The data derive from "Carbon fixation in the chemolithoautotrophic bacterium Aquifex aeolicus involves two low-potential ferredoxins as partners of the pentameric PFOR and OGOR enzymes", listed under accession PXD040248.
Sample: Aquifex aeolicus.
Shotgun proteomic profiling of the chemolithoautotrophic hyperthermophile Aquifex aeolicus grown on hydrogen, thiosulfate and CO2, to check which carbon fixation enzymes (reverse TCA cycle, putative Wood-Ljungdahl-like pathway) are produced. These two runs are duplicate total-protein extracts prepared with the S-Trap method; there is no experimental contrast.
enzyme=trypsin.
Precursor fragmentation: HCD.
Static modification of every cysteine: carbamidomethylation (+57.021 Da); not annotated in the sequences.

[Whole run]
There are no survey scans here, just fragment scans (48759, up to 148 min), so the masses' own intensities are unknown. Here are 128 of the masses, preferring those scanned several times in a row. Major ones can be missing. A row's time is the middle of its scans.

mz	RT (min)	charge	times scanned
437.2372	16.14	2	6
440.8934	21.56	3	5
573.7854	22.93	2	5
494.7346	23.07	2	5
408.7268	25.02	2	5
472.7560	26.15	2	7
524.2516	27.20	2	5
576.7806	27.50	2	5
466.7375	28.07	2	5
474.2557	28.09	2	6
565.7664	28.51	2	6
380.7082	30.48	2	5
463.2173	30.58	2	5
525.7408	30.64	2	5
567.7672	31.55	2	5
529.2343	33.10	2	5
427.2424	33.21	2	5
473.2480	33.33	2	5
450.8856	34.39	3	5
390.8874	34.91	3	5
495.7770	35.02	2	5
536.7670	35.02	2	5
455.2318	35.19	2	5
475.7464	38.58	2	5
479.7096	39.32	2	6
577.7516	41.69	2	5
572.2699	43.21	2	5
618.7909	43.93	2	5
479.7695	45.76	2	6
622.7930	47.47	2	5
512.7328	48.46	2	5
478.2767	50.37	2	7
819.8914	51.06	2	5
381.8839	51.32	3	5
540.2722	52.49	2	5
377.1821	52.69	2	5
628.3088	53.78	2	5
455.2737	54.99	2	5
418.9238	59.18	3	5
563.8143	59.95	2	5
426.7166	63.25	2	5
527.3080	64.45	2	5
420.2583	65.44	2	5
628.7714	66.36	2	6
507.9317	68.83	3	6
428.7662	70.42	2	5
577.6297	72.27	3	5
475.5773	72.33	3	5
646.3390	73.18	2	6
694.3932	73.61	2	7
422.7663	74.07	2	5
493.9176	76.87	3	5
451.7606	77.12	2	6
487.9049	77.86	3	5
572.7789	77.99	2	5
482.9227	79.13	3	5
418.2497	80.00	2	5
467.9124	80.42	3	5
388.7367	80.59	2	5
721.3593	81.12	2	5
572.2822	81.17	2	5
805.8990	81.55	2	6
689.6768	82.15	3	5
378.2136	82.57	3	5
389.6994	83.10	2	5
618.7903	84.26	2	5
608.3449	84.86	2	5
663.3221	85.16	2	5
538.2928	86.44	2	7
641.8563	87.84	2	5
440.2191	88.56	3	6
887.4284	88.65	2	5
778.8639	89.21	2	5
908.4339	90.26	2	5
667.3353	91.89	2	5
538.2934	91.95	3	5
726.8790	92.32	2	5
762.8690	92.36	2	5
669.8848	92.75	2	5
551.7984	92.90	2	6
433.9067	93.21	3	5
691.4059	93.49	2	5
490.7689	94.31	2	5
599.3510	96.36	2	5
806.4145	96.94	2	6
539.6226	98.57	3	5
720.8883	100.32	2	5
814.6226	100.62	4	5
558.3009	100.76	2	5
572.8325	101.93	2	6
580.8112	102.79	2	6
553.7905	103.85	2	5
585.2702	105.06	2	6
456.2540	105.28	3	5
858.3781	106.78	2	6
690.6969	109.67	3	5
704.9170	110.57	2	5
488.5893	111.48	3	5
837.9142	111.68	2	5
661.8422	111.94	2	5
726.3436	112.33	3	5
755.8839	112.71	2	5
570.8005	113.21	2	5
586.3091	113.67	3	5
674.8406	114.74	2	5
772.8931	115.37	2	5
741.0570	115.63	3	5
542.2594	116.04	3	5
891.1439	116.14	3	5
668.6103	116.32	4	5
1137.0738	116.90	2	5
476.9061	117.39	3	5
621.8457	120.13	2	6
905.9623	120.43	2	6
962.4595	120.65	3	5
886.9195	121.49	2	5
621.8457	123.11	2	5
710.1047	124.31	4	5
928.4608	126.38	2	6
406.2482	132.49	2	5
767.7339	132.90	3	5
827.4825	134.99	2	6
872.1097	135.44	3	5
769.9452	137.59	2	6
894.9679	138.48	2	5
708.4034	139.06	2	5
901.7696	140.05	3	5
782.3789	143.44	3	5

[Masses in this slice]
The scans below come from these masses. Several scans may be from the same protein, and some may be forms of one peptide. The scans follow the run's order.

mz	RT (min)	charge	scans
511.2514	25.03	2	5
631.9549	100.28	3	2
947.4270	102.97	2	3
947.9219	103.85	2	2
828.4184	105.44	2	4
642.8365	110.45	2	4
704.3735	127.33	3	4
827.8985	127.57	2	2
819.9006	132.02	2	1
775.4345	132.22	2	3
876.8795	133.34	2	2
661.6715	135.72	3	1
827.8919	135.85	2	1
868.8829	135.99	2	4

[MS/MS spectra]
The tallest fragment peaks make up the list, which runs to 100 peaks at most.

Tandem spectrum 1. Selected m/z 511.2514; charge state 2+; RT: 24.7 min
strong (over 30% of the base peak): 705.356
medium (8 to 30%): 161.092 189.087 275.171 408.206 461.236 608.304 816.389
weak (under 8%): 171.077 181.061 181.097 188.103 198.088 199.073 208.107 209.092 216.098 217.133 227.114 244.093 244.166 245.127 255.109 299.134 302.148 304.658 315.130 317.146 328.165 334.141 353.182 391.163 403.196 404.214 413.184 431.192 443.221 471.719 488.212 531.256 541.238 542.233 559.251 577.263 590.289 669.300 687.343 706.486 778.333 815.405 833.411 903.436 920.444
Interpreted peaks: 161.09 = a2; 171.08 = b2-18; 188.10 = int SQ-28; 189.09 = b2; 198.09 = int SQ-18; 216.10 = int SQ; 217.13 = int PF-28; 244.09 = int GEG; 245.13 = int PF; 275.17 = y3; 299.13 = b3-18; 302.15 = int PFG; 304.66 = y6^2; 315.13 = int GEGA; 317.15 = b3; 334.14 = int FGE; 353.18 = y7^2; 391.16 = int FGEG; 404.21 = y4; 408.21 = y8-18^2; 431.19 = int PFGE; 443.22 = y5-18; 461.24 = y5; 488.21 = int PFGEG; 559.25 = int PFGEGA; 590.29 = y6-18; 608.30 = y6; 687.34 = y7-18; 705.36 = y7; 815.41 = y8-18; 816.39 = y8-17; 833.41 = y8; 920.44 = y9
Possible peptides:
* TSQPFGEGAK - 0.99
Protein: Porin (aq_1862, O67714)

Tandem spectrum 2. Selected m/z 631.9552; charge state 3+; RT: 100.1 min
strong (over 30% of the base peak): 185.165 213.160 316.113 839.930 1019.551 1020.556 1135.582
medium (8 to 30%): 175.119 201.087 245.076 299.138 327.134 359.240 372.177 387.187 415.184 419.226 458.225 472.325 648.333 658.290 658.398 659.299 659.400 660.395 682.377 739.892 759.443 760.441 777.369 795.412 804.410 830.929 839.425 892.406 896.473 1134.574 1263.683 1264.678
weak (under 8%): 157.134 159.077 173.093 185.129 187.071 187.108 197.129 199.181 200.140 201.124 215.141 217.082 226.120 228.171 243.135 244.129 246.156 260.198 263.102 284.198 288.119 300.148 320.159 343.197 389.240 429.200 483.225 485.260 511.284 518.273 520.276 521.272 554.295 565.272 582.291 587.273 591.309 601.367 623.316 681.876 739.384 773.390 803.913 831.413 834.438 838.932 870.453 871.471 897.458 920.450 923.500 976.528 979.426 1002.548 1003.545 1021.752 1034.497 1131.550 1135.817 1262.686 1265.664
Interpreted peaks: 200.14 = y2-18; 201.12 = y2-17; 299.14 = a2; 327.13 = b2; 419.23 = y4; 483.23 = b4; 520.28 = y5; 554.30 = a5; 582.29 = b5; 591.31 = y6; 648.33 = y7; 777.37 = y8; 892.41 = y9; 979.43 = y10
Possible peptides:
* YYVGVFDASDEGATSNAK - 0.90
Protein: Porin (aq_1862, O67714)

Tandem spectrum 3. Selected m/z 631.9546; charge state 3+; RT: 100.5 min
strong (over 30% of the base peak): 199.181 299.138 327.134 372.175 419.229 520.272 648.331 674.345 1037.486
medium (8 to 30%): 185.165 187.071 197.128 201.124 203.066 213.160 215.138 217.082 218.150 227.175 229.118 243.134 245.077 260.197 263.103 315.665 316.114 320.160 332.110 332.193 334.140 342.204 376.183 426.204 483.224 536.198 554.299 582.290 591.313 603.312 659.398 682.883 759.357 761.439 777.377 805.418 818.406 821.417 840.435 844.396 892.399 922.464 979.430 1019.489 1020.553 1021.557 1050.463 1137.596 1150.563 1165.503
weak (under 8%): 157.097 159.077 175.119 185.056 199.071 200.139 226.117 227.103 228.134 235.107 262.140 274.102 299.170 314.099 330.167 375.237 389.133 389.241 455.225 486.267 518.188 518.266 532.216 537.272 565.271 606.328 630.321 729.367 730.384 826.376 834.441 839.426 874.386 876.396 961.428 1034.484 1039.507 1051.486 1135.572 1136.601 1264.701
Same precursor as scan 2 and at about the same time. Shared peaks include scan 2's b5, y4, y5, y6, y7, y8, y9 and y10.
Interpreted peaks: 200.14 = y2-18; 201.12 = y2-17; 218.15 = y2; 274.10 = int DAS; 299.14 = a2; 314.10 = int SDE-18; 315.67 = y7-18^2; 320.16 = int YVG; 327.13 = b2; 332.11 = int SDE; 332.19 = y3; 334.14 = int FDA; 389.13 = int DASD; 419.23 = y4; 426.20 = b3; 483.22 = b4; 520.27 = y5; 554.30 = a5; 582.29 = b5; 591.31 = y6; 630.32 = y7-18; 648.33 = y7; 729.37 = b6; 759.36 = y8-18; 777.38 = y8; 826.38 = b7-18; 844.40 = b7; 874.39 = y9-18; 892.40 = y9; 961.43 = y10-18; 979.43 = y10; 1050.46 = y11; 1165.50 = y12
Possible peptides:
* YYVGVFDASDEGATSNAK - 0.99
Protein: Porin (aq_1862, O67714)
Probably mixed in: LLDTFANLNDK/2 at m/z 632.33, with 227.18 = b2; 262.14 = y2; 342.20 = b3; 376.18 = y3; 603.31 = y5; 674.35 = y6; 821.42 = y7; 922.46 = y8; 1037.49 = y9

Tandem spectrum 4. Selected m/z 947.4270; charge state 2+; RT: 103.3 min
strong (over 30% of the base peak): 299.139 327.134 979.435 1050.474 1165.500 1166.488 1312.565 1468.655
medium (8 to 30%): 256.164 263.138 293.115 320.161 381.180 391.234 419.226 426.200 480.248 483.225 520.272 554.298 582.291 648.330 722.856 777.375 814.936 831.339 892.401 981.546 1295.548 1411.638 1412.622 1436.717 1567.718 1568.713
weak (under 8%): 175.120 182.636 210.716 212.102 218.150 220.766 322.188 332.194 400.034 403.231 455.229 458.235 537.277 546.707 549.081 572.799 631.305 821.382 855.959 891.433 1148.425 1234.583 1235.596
Same neutral mass as scan 3, at another charge, but 3 min later. The peaks in common include scan 3's y4, y5, y7, y8, y9, y10, y11 and y12.
Interpreted peaks: 218.15 = y2; 256.16 = int VGV; 263.14 = int YV; 299.14 = a2; 320.16 = int YVG; 327.13 = b2; 332.19 = y3; 403.23 = int VGVF; 419.23 = y4; 426.20 = b3; 455.23 = a4; 483.23 = b4; 520.27 = y5; 554.30 = a5; 582.29 = b5; 631.31 = y7-17; 648.33 = y7; 777.38 = y8; 892.40 = y9; 979.44 = y10; 1050.47 = y11; 1165.50 = y12; 1295.55 = y13-17; 1312.57 = y13; 1411.64 = y14; 1468.66 = y15; 1567.72 = y16; 1568.71 = y16 isotope
Possible peptides:
* YYVGVFDASDEGATSNAK - 0.99
Protein: Porin (aq_1862, O67714)

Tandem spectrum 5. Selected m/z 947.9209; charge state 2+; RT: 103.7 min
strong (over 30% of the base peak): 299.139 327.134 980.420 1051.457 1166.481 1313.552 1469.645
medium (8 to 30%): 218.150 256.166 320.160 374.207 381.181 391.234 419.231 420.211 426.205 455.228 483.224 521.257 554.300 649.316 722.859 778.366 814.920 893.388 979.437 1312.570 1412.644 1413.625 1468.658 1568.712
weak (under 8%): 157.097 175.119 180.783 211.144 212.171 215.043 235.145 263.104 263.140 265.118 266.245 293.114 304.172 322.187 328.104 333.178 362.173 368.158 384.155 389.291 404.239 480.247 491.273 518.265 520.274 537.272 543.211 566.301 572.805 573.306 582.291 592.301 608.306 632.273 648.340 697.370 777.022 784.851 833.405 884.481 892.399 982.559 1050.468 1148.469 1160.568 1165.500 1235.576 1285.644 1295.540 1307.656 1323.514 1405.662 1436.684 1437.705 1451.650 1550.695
Relative to scan 2, this peptide measures about 0.98 Da heavier. Shared peaks include that scan's b2, b4 and b5. Moved by the same mass: that scan's y4 to 420.21, y5 to 521.26, y6 to 592.30, y7 to 649.32, y8 to 778.37.
Interpreted peaks: 157.10 = int VG; 218.15 = y2; 235.15 = int YV-28; 256.17 = int VGV; 263.10 = int FD; 263.14 = int YV; 299.14 = a2; 320.16 = int YVG; 327.13 = b2; 333.18 = y3; 362.17 = int VFD; 419.23 = int YVGV; 420.21 = y4; 426.21 = b3; 455.23 = a4; 483.22 = b4; 521.26 = y5; 554.30 = a5; 582.29 = b5; 592.30 = y6; 649.32 = y7; 778.37 = y8; 784.85 = y16^2; 893.39 = y9; 980.42 = y10; 1051.46 = y11; 1148.47 = y12-18; 1166.48 = y12; 1295.54 = y13-18; 1313.55 = y13; 1412.64 = y14; 1451.65 = y15-18; 1469.65 = y15; 1550.70 = y16-18; 1568.71 = y16
Possible peptides:
* YYVGVFDASDEGATSN(+0.98)AK - 0.99
Protein: Porin (aq_1862, O67714)

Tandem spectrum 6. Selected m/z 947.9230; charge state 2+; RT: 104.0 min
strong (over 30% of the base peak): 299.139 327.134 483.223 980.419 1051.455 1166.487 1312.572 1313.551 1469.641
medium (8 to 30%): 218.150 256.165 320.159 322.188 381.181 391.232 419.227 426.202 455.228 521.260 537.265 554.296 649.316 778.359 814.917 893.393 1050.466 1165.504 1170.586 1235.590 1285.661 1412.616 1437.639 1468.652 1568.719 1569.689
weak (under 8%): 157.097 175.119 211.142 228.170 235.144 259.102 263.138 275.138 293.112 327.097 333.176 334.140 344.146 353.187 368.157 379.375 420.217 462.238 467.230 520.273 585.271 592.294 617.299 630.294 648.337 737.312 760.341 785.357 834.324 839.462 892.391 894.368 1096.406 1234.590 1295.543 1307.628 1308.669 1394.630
Same precursor as scan 5 and at about the same time. The peaks in common include that scan's y9, y10, y11, y12, y13, y14, y15 and y16.
Interpreted peaks: 157.10 = int VG; 218.15 = y2; 235.14 = int YV-28; 256.17 = int VGV; 263.14 = int YV; 299.14 = a2; 320.16 = int YVG; 327.13 = b2; 333.18 = y3; 334.14 = int FDA; 419.23 = int YVGV; 426.20 = b3; 455.23 = a4; 483.22 = b4; 521.26 = y5; 592.29 = y6; 649.32 = y7; 760.34 = y8-18; 778.36 = y8; 893.39 = y9; 980.42 = y10; 1051.46 = y11; 1166.49 = y12; 1295.54 = y13-18; 1313.55 = y13; 1412.62 = y14; 1469.64 = y15; 1568.72 = y16
Possible peptides:
* YYVGVFDASDEGATSN(+0.98)AK - 0.95
Protein: Porin (aq_1862, O67714)

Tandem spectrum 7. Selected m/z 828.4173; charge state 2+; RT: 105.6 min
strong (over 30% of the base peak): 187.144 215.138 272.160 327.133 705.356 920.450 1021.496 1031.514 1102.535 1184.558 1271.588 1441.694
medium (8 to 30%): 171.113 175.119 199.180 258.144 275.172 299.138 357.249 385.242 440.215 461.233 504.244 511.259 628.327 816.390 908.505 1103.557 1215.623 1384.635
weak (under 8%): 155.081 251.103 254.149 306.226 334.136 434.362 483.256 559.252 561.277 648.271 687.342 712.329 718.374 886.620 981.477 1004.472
Compared with scan 1, the neutral mass is about 634.33 Da heavier. The peaks in common include that scan's y3, y5, y7 and y9.
Interpreted peaks: 171.11 = int IG; 187.14 = a2; 215.14 = b2; 251.10 = int SY; 254.15 = b3-18; 258.14 = y3-17; 272.16 = b3; 275.17 = y3; 357.25 = a4; 385.24 = b4; 461.23 = y5; 559.25 = int PFGEGA; 687.34 = y7-18; 705.36 = y7; 718.37 = b7-18; 816.39 = y8-17; 920.45 = y9; 1004.47 = y10-17; 1021.50 = y10; 1031.51 = b10-17; 1184.56 = y11; 1271.59 = y12; 1441.69 = y14
Possible peptides:
* TIGLSYTSQPFGEGAK - 0.99
Protein: Porin (aq_1862, O67714)

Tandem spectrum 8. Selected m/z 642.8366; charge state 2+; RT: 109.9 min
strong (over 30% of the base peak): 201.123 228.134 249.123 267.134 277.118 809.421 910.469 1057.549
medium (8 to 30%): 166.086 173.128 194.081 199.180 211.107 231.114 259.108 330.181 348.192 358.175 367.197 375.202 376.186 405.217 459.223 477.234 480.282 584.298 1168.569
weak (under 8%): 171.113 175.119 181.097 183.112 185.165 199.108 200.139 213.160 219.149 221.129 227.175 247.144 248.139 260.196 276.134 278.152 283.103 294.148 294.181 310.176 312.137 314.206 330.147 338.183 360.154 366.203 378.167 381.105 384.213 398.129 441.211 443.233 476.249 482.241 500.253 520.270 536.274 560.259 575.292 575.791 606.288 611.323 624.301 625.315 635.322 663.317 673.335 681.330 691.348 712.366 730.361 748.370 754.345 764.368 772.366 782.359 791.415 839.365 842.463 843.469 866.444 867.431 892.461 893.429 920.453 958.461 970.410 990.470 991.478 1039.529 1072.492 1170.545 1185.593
Interpreted peaks: 171.11 = int LG; 181.10 = int TP-18; 199.11 = int TP; 200.14 = a2; 211.11 = b2-17; 221.13 = int FT-28; 228.13 = b2; 231.11 = int FT-18; 248.14 = int QF-28; 249.12 = int FT; 276.13 = int QF; 310.18 = y2; 312.14 = int PTM-18; 330.15 = int PTM; 358.18 = b3-17; 367.20 = y3; 375.20 = b3; 405.22 = y7^2; 443.23 = int PTML; 459.22 = b4-17; 476.25 = b4; 480.28 = y4; 500.25 = int PTMLG; 520.27 = y9-18^2; 584.30 = y10-18^2; 611.32 = y5; 663.32 = int PTMLGY; 712.37 = y6; 791.42 = y7-18; 809.42 = y7; 892.46 = y8-18; 910.47 = y8; 958.46 = b9-17; 1039.53 = y9-18; 1168.57 = y10-17; 1185.59 = y10
Possible peptides:
* VQFTPTMLGYK - 0.99
Protein: Porin (aq_1862, O67714)

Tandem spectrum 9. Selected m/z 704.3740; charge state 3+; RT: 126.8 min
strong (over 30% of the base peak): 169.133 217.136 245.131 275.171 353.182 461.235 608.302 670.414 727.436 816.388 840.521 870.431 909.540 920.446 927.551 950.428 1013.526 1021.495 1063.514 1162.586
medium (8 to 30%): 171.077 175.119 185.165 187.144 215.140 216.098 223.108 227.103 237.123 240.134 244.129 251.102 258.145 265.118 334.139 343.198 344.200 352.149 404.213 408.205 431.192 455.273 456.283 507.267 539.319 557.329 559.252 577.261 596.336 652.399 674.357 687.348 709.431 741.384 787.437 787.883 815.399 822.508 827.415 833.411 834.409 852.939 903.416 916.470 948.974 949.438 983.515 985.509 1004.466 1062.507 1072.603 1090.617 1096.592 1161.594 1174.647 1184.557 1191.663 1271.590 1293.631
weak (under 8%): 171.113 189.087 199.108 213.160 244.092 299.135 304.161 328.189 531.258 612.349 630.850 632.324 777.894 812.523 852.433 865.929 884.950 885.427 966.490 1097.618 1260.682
Compared with scan 7, the neutral mass is about 455.28 Da heavier. Recurring here: that scan's y3, y5, y9, y10, y11 and y12. Shifted by that mass: that scan's b2 to 670.41 (b6 here), b3 to 727.44 (b7 here), b4 to 840.52 (b8 here).
Interpreted peaks: 171.08 = int TS-18; 171.11 = int IG; 185.17 = int VL-28; 187.14 = int LT-28; 189.09 = int TS; 213.16 = int VL; 215.14 = int LT; 216.10 = int SQ; 223.11 = int SY-28; 227.10 = b2-17; 237.12 = int YT-28; 244.09 = int GEG; 244.13 = b2; 251.10 = int SY; 258.15 = y3-17; 265.12 = int YT; 275.17 = y3; 328.19 = int DVL; 334.14 = int FGE; 343.20 = b3; 352.15 = int SYT; 353.18 = y7^2; 404.21 = y4; 408.21 = y8-18^2; 431.19 = int PFGE; 455.27 = b9-18^2; 456.28 = b4; 461.24 = y5; 539.32 = b5-18; 557.33 = b5; 559.25 = int PFGEGA; 596.34 = b11^2; 608.30 = y6; 630.85 = b12-18^2; 652.40 = b6-18; 670.41 = b6; 687.35 = y7-18; 709.43 = b7-18; 727.44 = b7; 777.89 = y15^2; 812.52 = a8; 815.40 = y8-18; 816.39 = y8-17; 822.51 = b8-18; 833.41 = y8; 840.52 = b8; 903.42 = y9-17; 909.54 = b9-18; 920.45 = y9; 927.55 = b9; 1004.47 = y10-17; 1021.50 = y10; 1072.60 = b10-18; 1090.62 = b10; 1184.56 = y11; 1191.66 = b11; 1260.68 = b12-18; 1271.59 = y12
Possible peptides:
* KDVLTIGLSYTSQPFGEGAK - 0.99
Protein: Porin (aq_1862, O67714)
Probably mixed in: KQQNIEEILPELQLEER/3 at m/z 703.71, with 175.12 = y1; 304.16 = y2; 612.35 = b5; 741.38 = b6; 870.43 = b7; 916.47 = y7; 983.52 = b8; 1013.53 = y8; 1096.59 = b9

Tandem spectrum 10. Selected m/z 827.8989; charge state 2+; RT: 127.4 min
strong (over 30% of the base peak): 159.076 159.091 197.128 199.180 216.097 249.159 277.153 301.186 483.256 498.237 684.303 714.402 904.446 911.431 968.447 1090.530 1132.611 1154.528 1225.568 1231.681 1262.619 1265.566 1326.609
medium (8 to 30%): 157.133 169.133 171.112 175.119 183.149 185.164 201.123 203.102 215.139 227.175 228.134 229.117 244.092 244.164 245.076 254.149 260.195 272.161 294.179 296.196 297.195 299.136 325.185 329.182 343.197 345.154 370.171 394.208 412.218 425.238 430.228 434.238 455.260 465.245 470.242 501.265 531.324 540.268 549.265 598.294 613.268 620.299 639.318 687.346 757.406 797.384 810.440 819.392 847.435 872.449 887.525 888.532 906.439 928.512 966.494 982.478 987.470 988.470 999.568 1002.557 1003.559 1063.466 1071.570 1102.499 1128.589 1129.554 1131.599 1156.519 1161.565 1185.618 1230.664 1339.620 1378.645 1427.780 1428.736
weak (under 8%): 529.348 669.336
Interpreted peaks: 159.08 = b2; 159.09 = immonium W; 216.10 = b3; 244.09 = int ADG; 254.15 = int GLT-18; 272.16 = int GLT; 277.15 = y2-17; 294.18 = y2; 301.19 = a4; 329.18 = b4; 343.20 = int AGLT; 412.22 = b5-18; 430.23 = b5; 434.24 = y4-64; 483.26 = b6-18; 498.24 = y4; 501.27 = b6; 549.27 = y5-64; 613.27 = y5; 620.30 = y6-64; 669.34 = b7-18; 684.30 = y6; 687.35 = b7; 797.38 = y7; 819.39 = precursor-17^2; 847.44 = y8-64; 904.45 = y9-64; 911.43 = y8; 968.45 = y9; 1090.53 = y10-64; 1154.53 = y10; 1161.57 = y11-64; 1225.57 = y11; 1262.62 = y12-64; 1326.61 = y12
Possible peptides:
* SAGLTAWGNIADGM(+15.99)FK - 0.99
Protein: Porin (aq_1862, O67714)

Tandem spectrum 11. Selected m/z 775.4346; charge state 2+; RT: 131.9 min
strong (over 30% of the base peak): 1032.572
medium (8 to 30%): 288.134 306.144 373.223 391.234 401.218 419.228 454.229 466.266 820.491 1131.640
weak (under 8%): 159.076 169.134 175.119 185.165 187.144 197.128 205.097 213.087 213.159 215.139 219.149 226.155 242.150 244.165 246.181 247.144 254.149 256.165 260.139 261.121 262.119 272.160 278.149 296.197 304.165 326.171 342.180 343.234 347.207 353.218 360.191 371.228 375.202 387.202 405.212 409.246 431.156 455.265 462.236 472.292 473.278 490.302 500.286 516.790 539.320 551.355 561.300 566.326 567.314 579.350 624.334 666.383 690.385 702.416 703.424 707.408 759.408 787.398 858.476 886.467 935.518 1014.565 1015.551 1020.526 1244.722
Interpreted peaks: 159.08 = int GT; 169.13 = int VP-28; 185.17 = int IV-28; 187.14 = int TI-28; 197.13 = int VP; 205.10 = b2; 213.09 = int PD; 213.16 = int IV; 215.14 = int TI; 242.15 = int IQ; 246.18 = y2; 254.15 = int GTI-18; 272.16 = int GTI; 278.15 = a3; 288.13 = b3-18; 306.14 = b3; 326.17 = int PDI; 371.23 = int GTIV; 391.23 = y3-18; 401.22 = b4-18; 409.25 = y3; 419.23 = b4; 454.23 = int PDIQ; 462.24 = int QIGY; 466.27 = y4; 500.29 = b5-18; 516.79 = y9^2; 566.33 = y10^2; 567.31 = int PDIQI; 579.35 = y5; 624.33 = int PDIQIG; 690.39 = y6-17; 707.41 = y6; 820.49 = y7; 935.52 = y8; 1014.57 = y9-18; 1015.55 = y9-17; 1032.57 = y9; 1131.64 = y10; 1244.72 = y11
Possible peptides:
* FGTIVPDIQIGYVK - 0.99
Protein: Porin (aq_1862, O67714)

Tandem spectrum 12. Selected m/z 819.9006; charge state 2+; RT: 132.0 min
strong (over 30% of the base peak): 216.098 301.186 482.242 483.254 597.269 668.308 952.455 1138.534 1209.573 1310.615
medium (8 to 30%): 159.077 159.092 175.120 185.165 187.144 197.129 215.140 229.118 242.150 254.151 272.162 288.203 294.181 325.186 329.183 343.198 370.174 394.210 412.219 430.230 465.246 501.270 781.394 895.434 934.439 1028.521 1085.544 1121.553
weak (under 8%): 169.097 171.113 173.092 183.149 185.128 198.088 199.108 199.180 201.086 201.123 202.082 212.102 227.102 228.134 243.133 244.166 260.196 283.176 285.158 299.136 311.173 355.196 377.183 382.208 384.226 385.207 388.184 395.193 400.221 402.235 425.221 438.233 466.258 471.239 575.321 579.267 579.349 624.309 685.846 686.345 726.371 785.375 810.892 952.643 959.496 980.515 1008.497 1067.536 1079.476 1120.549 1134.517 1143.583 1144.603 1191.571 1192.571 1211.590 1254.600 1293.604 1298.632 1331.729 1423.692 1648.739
Relative to scan 10, the neutral mass is about 16.00 Da lighter. The peaks in common include scan 10's b2, b3, b4, b5, b6 and y2. Shifted by that mass: scan 10's y4 to 482.24, y5 to 597.27, y6 to 668.31, y7 to 781.39, y8 to 895.43.
Interpreted peaks: 159.08 = b2; 159.09 = immonium W; 171.11 = int GL; 173.09 = int TA; 185.13 = int IA; 187.14 = int LT-28; 197.13 = int LT-18; 198.09 = b3-18; 215.14 = int LT; 216.10 = b3; 228.13 = int NI; 242.15 = int AGL; 254.15 = int GLT-18; 272.16 = int GLT; 285.16 = int GNI; 294.18 = y2; 301.19 = a4; 311.17 = b4-18; 329.18 = b4; 343.20 = int AGLT; 402.24 = a5; 412.22 = b5-18; 425.22 = y3; 430.23 = b5; 482.24 = y4; 483.25 = b6-18; 501.27 = b6; 597.27 = y5; 668.31 = y6; 781.39 = y7; 810.89 = precursor-18^2; 895.43 = y8; 934.44 = y9-18; 952.46 = y9; 1138.53 = y10; 1191.57 = y11-18; 1192.57 = y11-18 isotope; 1209.57 = y11; 1293.60 = y12-17; 1310.62 = y12; 1423.69 = y13
Possible peptides:
* SAGLTAWGNIADGMFK - 0.99
Protein: Porin (aq_1862, O67714)

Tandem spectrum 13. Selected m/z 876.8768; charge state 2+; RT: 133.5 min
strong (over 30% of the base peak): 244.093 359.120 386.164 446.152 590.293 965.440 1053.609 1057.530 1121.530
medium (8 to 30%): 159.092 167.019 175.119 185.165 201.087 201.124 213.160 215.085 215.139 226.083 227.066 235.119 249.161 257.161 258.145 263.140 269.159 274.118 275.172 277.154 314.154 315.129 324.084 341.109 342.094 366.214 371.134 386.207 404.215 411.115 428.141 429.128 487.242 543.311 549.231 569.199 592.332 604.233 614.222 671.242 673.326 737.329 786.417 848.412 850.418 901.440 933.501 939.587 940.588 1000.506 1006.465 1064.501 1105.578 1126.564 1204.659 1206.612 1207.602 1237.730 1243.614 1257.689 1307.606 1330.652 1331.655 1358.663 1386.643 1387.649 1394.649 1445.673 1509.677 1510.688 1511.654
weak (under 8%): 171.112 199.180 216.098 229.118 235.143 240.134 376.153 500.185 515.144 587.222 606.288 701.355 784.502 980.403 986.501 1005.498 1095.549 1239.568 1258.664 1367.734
Interpreted peaks: 159.09 = immonium W; 201.12 = int DL-28; 216.10 = a2; 226.08 = b2-18; 227.07 = b2-17; 229.12 = int DL; 244.09 = b2; 257.16 = y2-18; 258.15 = y2-17; 274.12 = int SW; 275.17 = y2; 341.11 = b3-18; 342.09 = b3-17; 359.12 = b3; 376.15 = int DLM(+15.99); 386.21 = y3-18; 404.22 = y3; 428.14 = b4-18; 429.13 = b4-17; 446.15 = b4; 590.29 = y4; 614.22 = b5-18; 671.24 = b6-18; 673.33 = y5-64; 737.33 = y5; 786.42 = y6-64; 850.42 = y6; 901.44 = y7-64; 965.44 = y7; 1000.51 = y8-64; 1057.53 = y9-64; 1064.50 = y8; 1121.53 = y9; 1243.61 = y10-64; 1307.61 = y10; 1330.65 = y11-64; 1331.66 = y11-64 isotope; 1394.65 = y11; 1445.67 = y12-64; 1509.68 = y12; 1510.69 = y12 isotope
Possible peptides:
* DQDSWGVDLM(+15.99)WEQK - 0.99
Protein: Porin (aq_1862, O67714)

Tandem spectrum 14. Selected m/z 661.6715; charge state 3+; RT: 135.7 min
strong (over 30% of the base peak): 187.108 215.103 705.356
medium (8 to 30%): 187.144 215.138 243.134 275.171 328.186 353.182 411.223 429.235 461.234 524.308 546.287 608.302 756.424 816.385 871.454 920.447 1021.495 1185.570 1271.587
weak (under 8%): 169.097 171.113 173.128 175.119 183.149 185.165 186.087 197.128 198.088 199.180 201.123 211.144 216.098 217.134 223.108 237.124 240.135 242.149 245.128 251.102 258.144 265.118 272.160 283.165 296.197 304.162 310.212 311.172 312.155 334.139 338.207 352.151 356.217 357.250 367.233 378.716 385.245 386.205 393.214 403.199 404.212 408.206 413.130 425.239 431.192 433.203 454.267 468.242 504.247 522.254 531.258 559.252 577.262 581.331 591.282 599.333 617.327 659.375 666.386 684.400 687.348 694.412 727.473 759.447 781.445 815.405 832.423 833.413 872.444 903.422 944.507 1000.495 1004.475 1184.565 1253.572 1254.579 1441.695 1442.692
Against scan 9, this peptide measures about 128.11 Da lighter. Recurring here: scan 9's y5, y6, y7^2, y8, y9, y10, y11 and y12. Moved by the same mass: scan 9's b7 to 599.33 (b6 here).
Interpreted peaks: 171.11 = int IG; 187.11 = a2; 187.14 = int LT-28; 197.13 = int LT-18; 198.09 = int SQ-18; 201.12 = y2-17; 215.10 = b2; 215.14 = int LT; 216.10 = int SQ; 217.13 = int PF-28; 223.11 = int SY-28; 237.12 = int YT-28; 245.13 = int PF; 251.10 = int SY; 258.14 = y3-17; 265.12 = int YT; 272.16 = int TIG; 275.17 = y3; 328.19 = b3; 334.14 = int FGE; 352.15 = int SYT; 353.18 = y7^2; 385.25 = int LTIG; 386.21 = y4-18; 404.21 = y4; 408.21 = y8-18^2; 411.22 = b4-18; 429.24 = b4; 431.19 = int PFGE; 461.23 = y5; 524.31 = b5-18; 559.25 = int PFGEGA; 581.33 = b6-18; 591.28 = y6-17; 599.33 = b6; 608.30 = y6; 687.35 = y7-18; 694.41 = b7-18; 705.36 = y7; 781.45 = b8-18; 815.41 = y8-18; 816.39 = y8-17; 833.41 = y8; 903.42 = y9-17; 920.45 = y9; 944.51 = b9-18; 1004.48 = y10-17; 1021.50 = y10; 1184.57 = y11; 1185.57 = y11 isotope; 1253.57 = y12-18; 1254.58 = y12-18 isotope; 1271.59 = y12; 1441.70 = y14; 1442.69 = y14 isotope
Possible peptides:
* DVLTIGLSYTSQPFGEGAK - 0.99
Protein: Porin (aq_1862, O67714)

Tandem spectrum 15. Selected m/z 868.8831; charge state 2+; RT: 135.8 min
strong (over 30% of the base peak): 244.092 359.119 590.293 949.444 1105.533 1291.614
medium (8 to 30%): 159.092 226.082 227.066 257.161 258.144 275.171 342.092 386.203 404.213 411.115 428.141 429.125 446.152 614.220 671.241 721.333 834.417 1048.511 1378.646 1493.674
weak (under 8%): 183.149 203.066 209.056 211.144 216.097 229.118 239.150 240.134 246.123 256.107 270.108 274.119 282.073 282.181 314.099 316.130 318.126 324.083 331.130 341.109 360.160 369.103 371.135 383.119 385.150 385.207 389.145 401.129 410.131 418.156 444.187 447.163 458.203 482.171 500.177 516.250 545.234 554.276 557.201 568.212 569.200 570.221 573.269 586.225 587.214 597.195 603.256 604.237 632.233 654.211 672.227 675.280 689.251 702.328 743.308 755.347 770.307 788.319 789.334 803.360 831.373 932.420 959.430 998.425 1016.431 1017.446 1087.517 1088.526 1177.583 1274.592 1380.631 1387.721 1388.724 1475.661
Relative to scan 13, the neutral mass is about 15.99 Da lighter. The peaks in common include that scan's b2, b3, b4, y2, y3 and y4. Shifted by that mass: that scan's y5 to 721.33, y6 to 834.42, y7 to 949.44, y8 to 1048.51, y9 to 1105.53.
Interpreted peaks: 159.09 = immonium W; 203.07 = int DS; 216.10 = a2; 226.08 = b2-18; 227.07 = b2-17; 229.12 = int DL; 244.09 = b2; 246.12 = int SW-28; 256.11 = int SW-18; 257.16 = y2-18; 258.14 = y2-17; 274.12 = int SW; 275.17 = y2; 316.13 = int WE; 318.13 = int MW; 341.11 = b3-18; 342.09 = b3-17; 359.12 = b3; 360.16 = int DLM; 371.14 = int DSW-18; 385.21 = int GVDL; 386.20 = y3-18; 389.15 = int DSW; 404.21 = y3; 418.16 = a4; 428.14 = b4-18; 429.13 = b4-17; 444.19 = int WEQ; 446.15 = b4; 458.20 = int WGVD; 516.25 = y8-17^2; 573.27 = y4-17; 590.29 = y4; 604.24 = a5; 614.22 = b5-18; 632.23 = b5; 671.24 = b6-18; 672.23 = b6-17; 689.25 = b6; 721.33 = y5; 770.31 = b7-18; 788.32 = b7; 834.42 = y6; 932.42 = y7-17; 949.44 = y7; 998.43 = b9-18; 1016.43 = b9; 1048.51 = y8; 1087.52 = y9-18; 1105.53 = y9; 1274.59 = y10-17; 1291.61 = y10; 1378.65 = y11; 1475.66 = y12-18; 1493.67 = y12
Possible peptides:
* DQDSWGVDLMWEQK - 0.99
Protein: Porin (aq_1862, O67714)

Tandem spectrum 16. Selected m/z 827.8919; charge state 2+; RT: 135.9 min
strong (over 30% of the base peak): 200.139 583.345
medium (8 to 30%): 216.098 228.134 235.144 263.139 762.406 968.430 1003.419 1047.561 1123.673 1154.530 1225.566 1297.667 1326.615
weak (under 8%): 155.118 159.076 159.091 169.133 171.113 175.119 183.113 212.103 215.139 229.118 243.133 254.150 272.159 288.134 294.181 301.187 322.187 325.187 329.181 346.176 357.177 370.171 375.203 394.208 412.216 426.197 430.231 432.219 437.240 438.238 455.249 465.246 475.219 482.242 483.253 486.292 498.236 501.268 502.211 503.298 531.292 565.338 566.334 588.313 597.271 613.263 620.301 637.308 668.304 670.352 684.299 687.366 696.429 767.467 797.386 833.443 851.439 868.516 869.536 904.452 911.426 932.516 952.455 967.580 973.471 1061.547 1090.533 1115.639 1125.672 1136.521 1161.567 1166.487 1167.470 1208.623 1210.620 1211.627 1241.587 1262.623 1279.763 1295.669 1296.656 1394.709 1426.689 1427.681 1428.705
Same precursor as scan 10, but 8 min later. Shared peaks include that scan's y4, y5, y6, y7, y8, y10, y11 and y12.
Interpreted peaks: 159.08 = b2; 159.09 = immonium W; 216.10 = b3; 294.18 = y2; 301.19 = a4; 329.18 = b4; 412.22 = b5-18; 430.23 = b5; 483.25 = b6-18; 498.24 = y4; 501.27 = b6; 613.26 = y5; 620.30 = y6-64; 684.30 = y6; 797.39 = y7; 904.45 = y9-64; 911.43 = y8; 1090.53 = y10-64; 1136.52 = y10-18; 1154.53 = y10; 1161.57 = y11-64; 1225.57 = y11; 1262.62 = y12-64; 1326.62 = y12
Possible peptides:
* SAGLTAWGNIADGM(+15.99)FK - 0.90
Protein: Porin (aq_1862, O67714)

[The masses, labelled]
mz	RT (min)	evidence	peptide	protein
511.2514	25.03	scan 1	TSQPFGEGAK	Porin (O67714)
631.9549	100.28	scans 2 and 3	YYVGVFDASDEGATSNAK	Porin (O67714)
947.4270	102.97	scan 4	YYVGVFDASDEGATSNAK	Porin (O67714)
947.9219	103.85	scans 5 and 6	YYVGVFDASDEGATSN(+0.98)AK	Porin (O67714)
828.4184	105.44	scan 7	TIGLSYTSQPFGEGAK	Porin (O67714)
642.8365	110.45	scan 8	VQFTPTMLGYK	Porin (O67714)
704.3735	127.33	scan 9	KDVLTIGLSYTSQPFGEGAK	Porin (O67714)
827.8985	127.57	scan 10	SAGLTAWGNIADGM(+15.99)FK	Porin (O67714)
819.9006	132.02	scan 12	SAGLTAWGNIADGMFK	Porin (O67714)
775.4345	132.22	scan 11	FGTIVPDIQIGYVK	Porin (O67714)
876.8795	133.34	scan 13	DQDSWGVDLM(+15.99)WEQK	Porin (O67714)
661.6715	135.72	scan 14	DVLTIGLSYTSQPFGEGAK	Porin (O67714)
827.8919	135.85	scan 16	SAGLTAWGNIADGM(+15.99)FK	Porin (O67714)
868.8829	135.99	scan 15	DQDSWGVDLMWEQK	Porin (O67714)

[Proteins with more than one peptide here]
- Scans 1, 2, 3, 4, 5, 6, 7, 8, 9, 10, 11, 12, 13, 14, 15 and 16: 9 peptides of Porin (aq_1862, O67714). These scans cover residues 171-204, 211-221 and 236-283 of its 385 residues.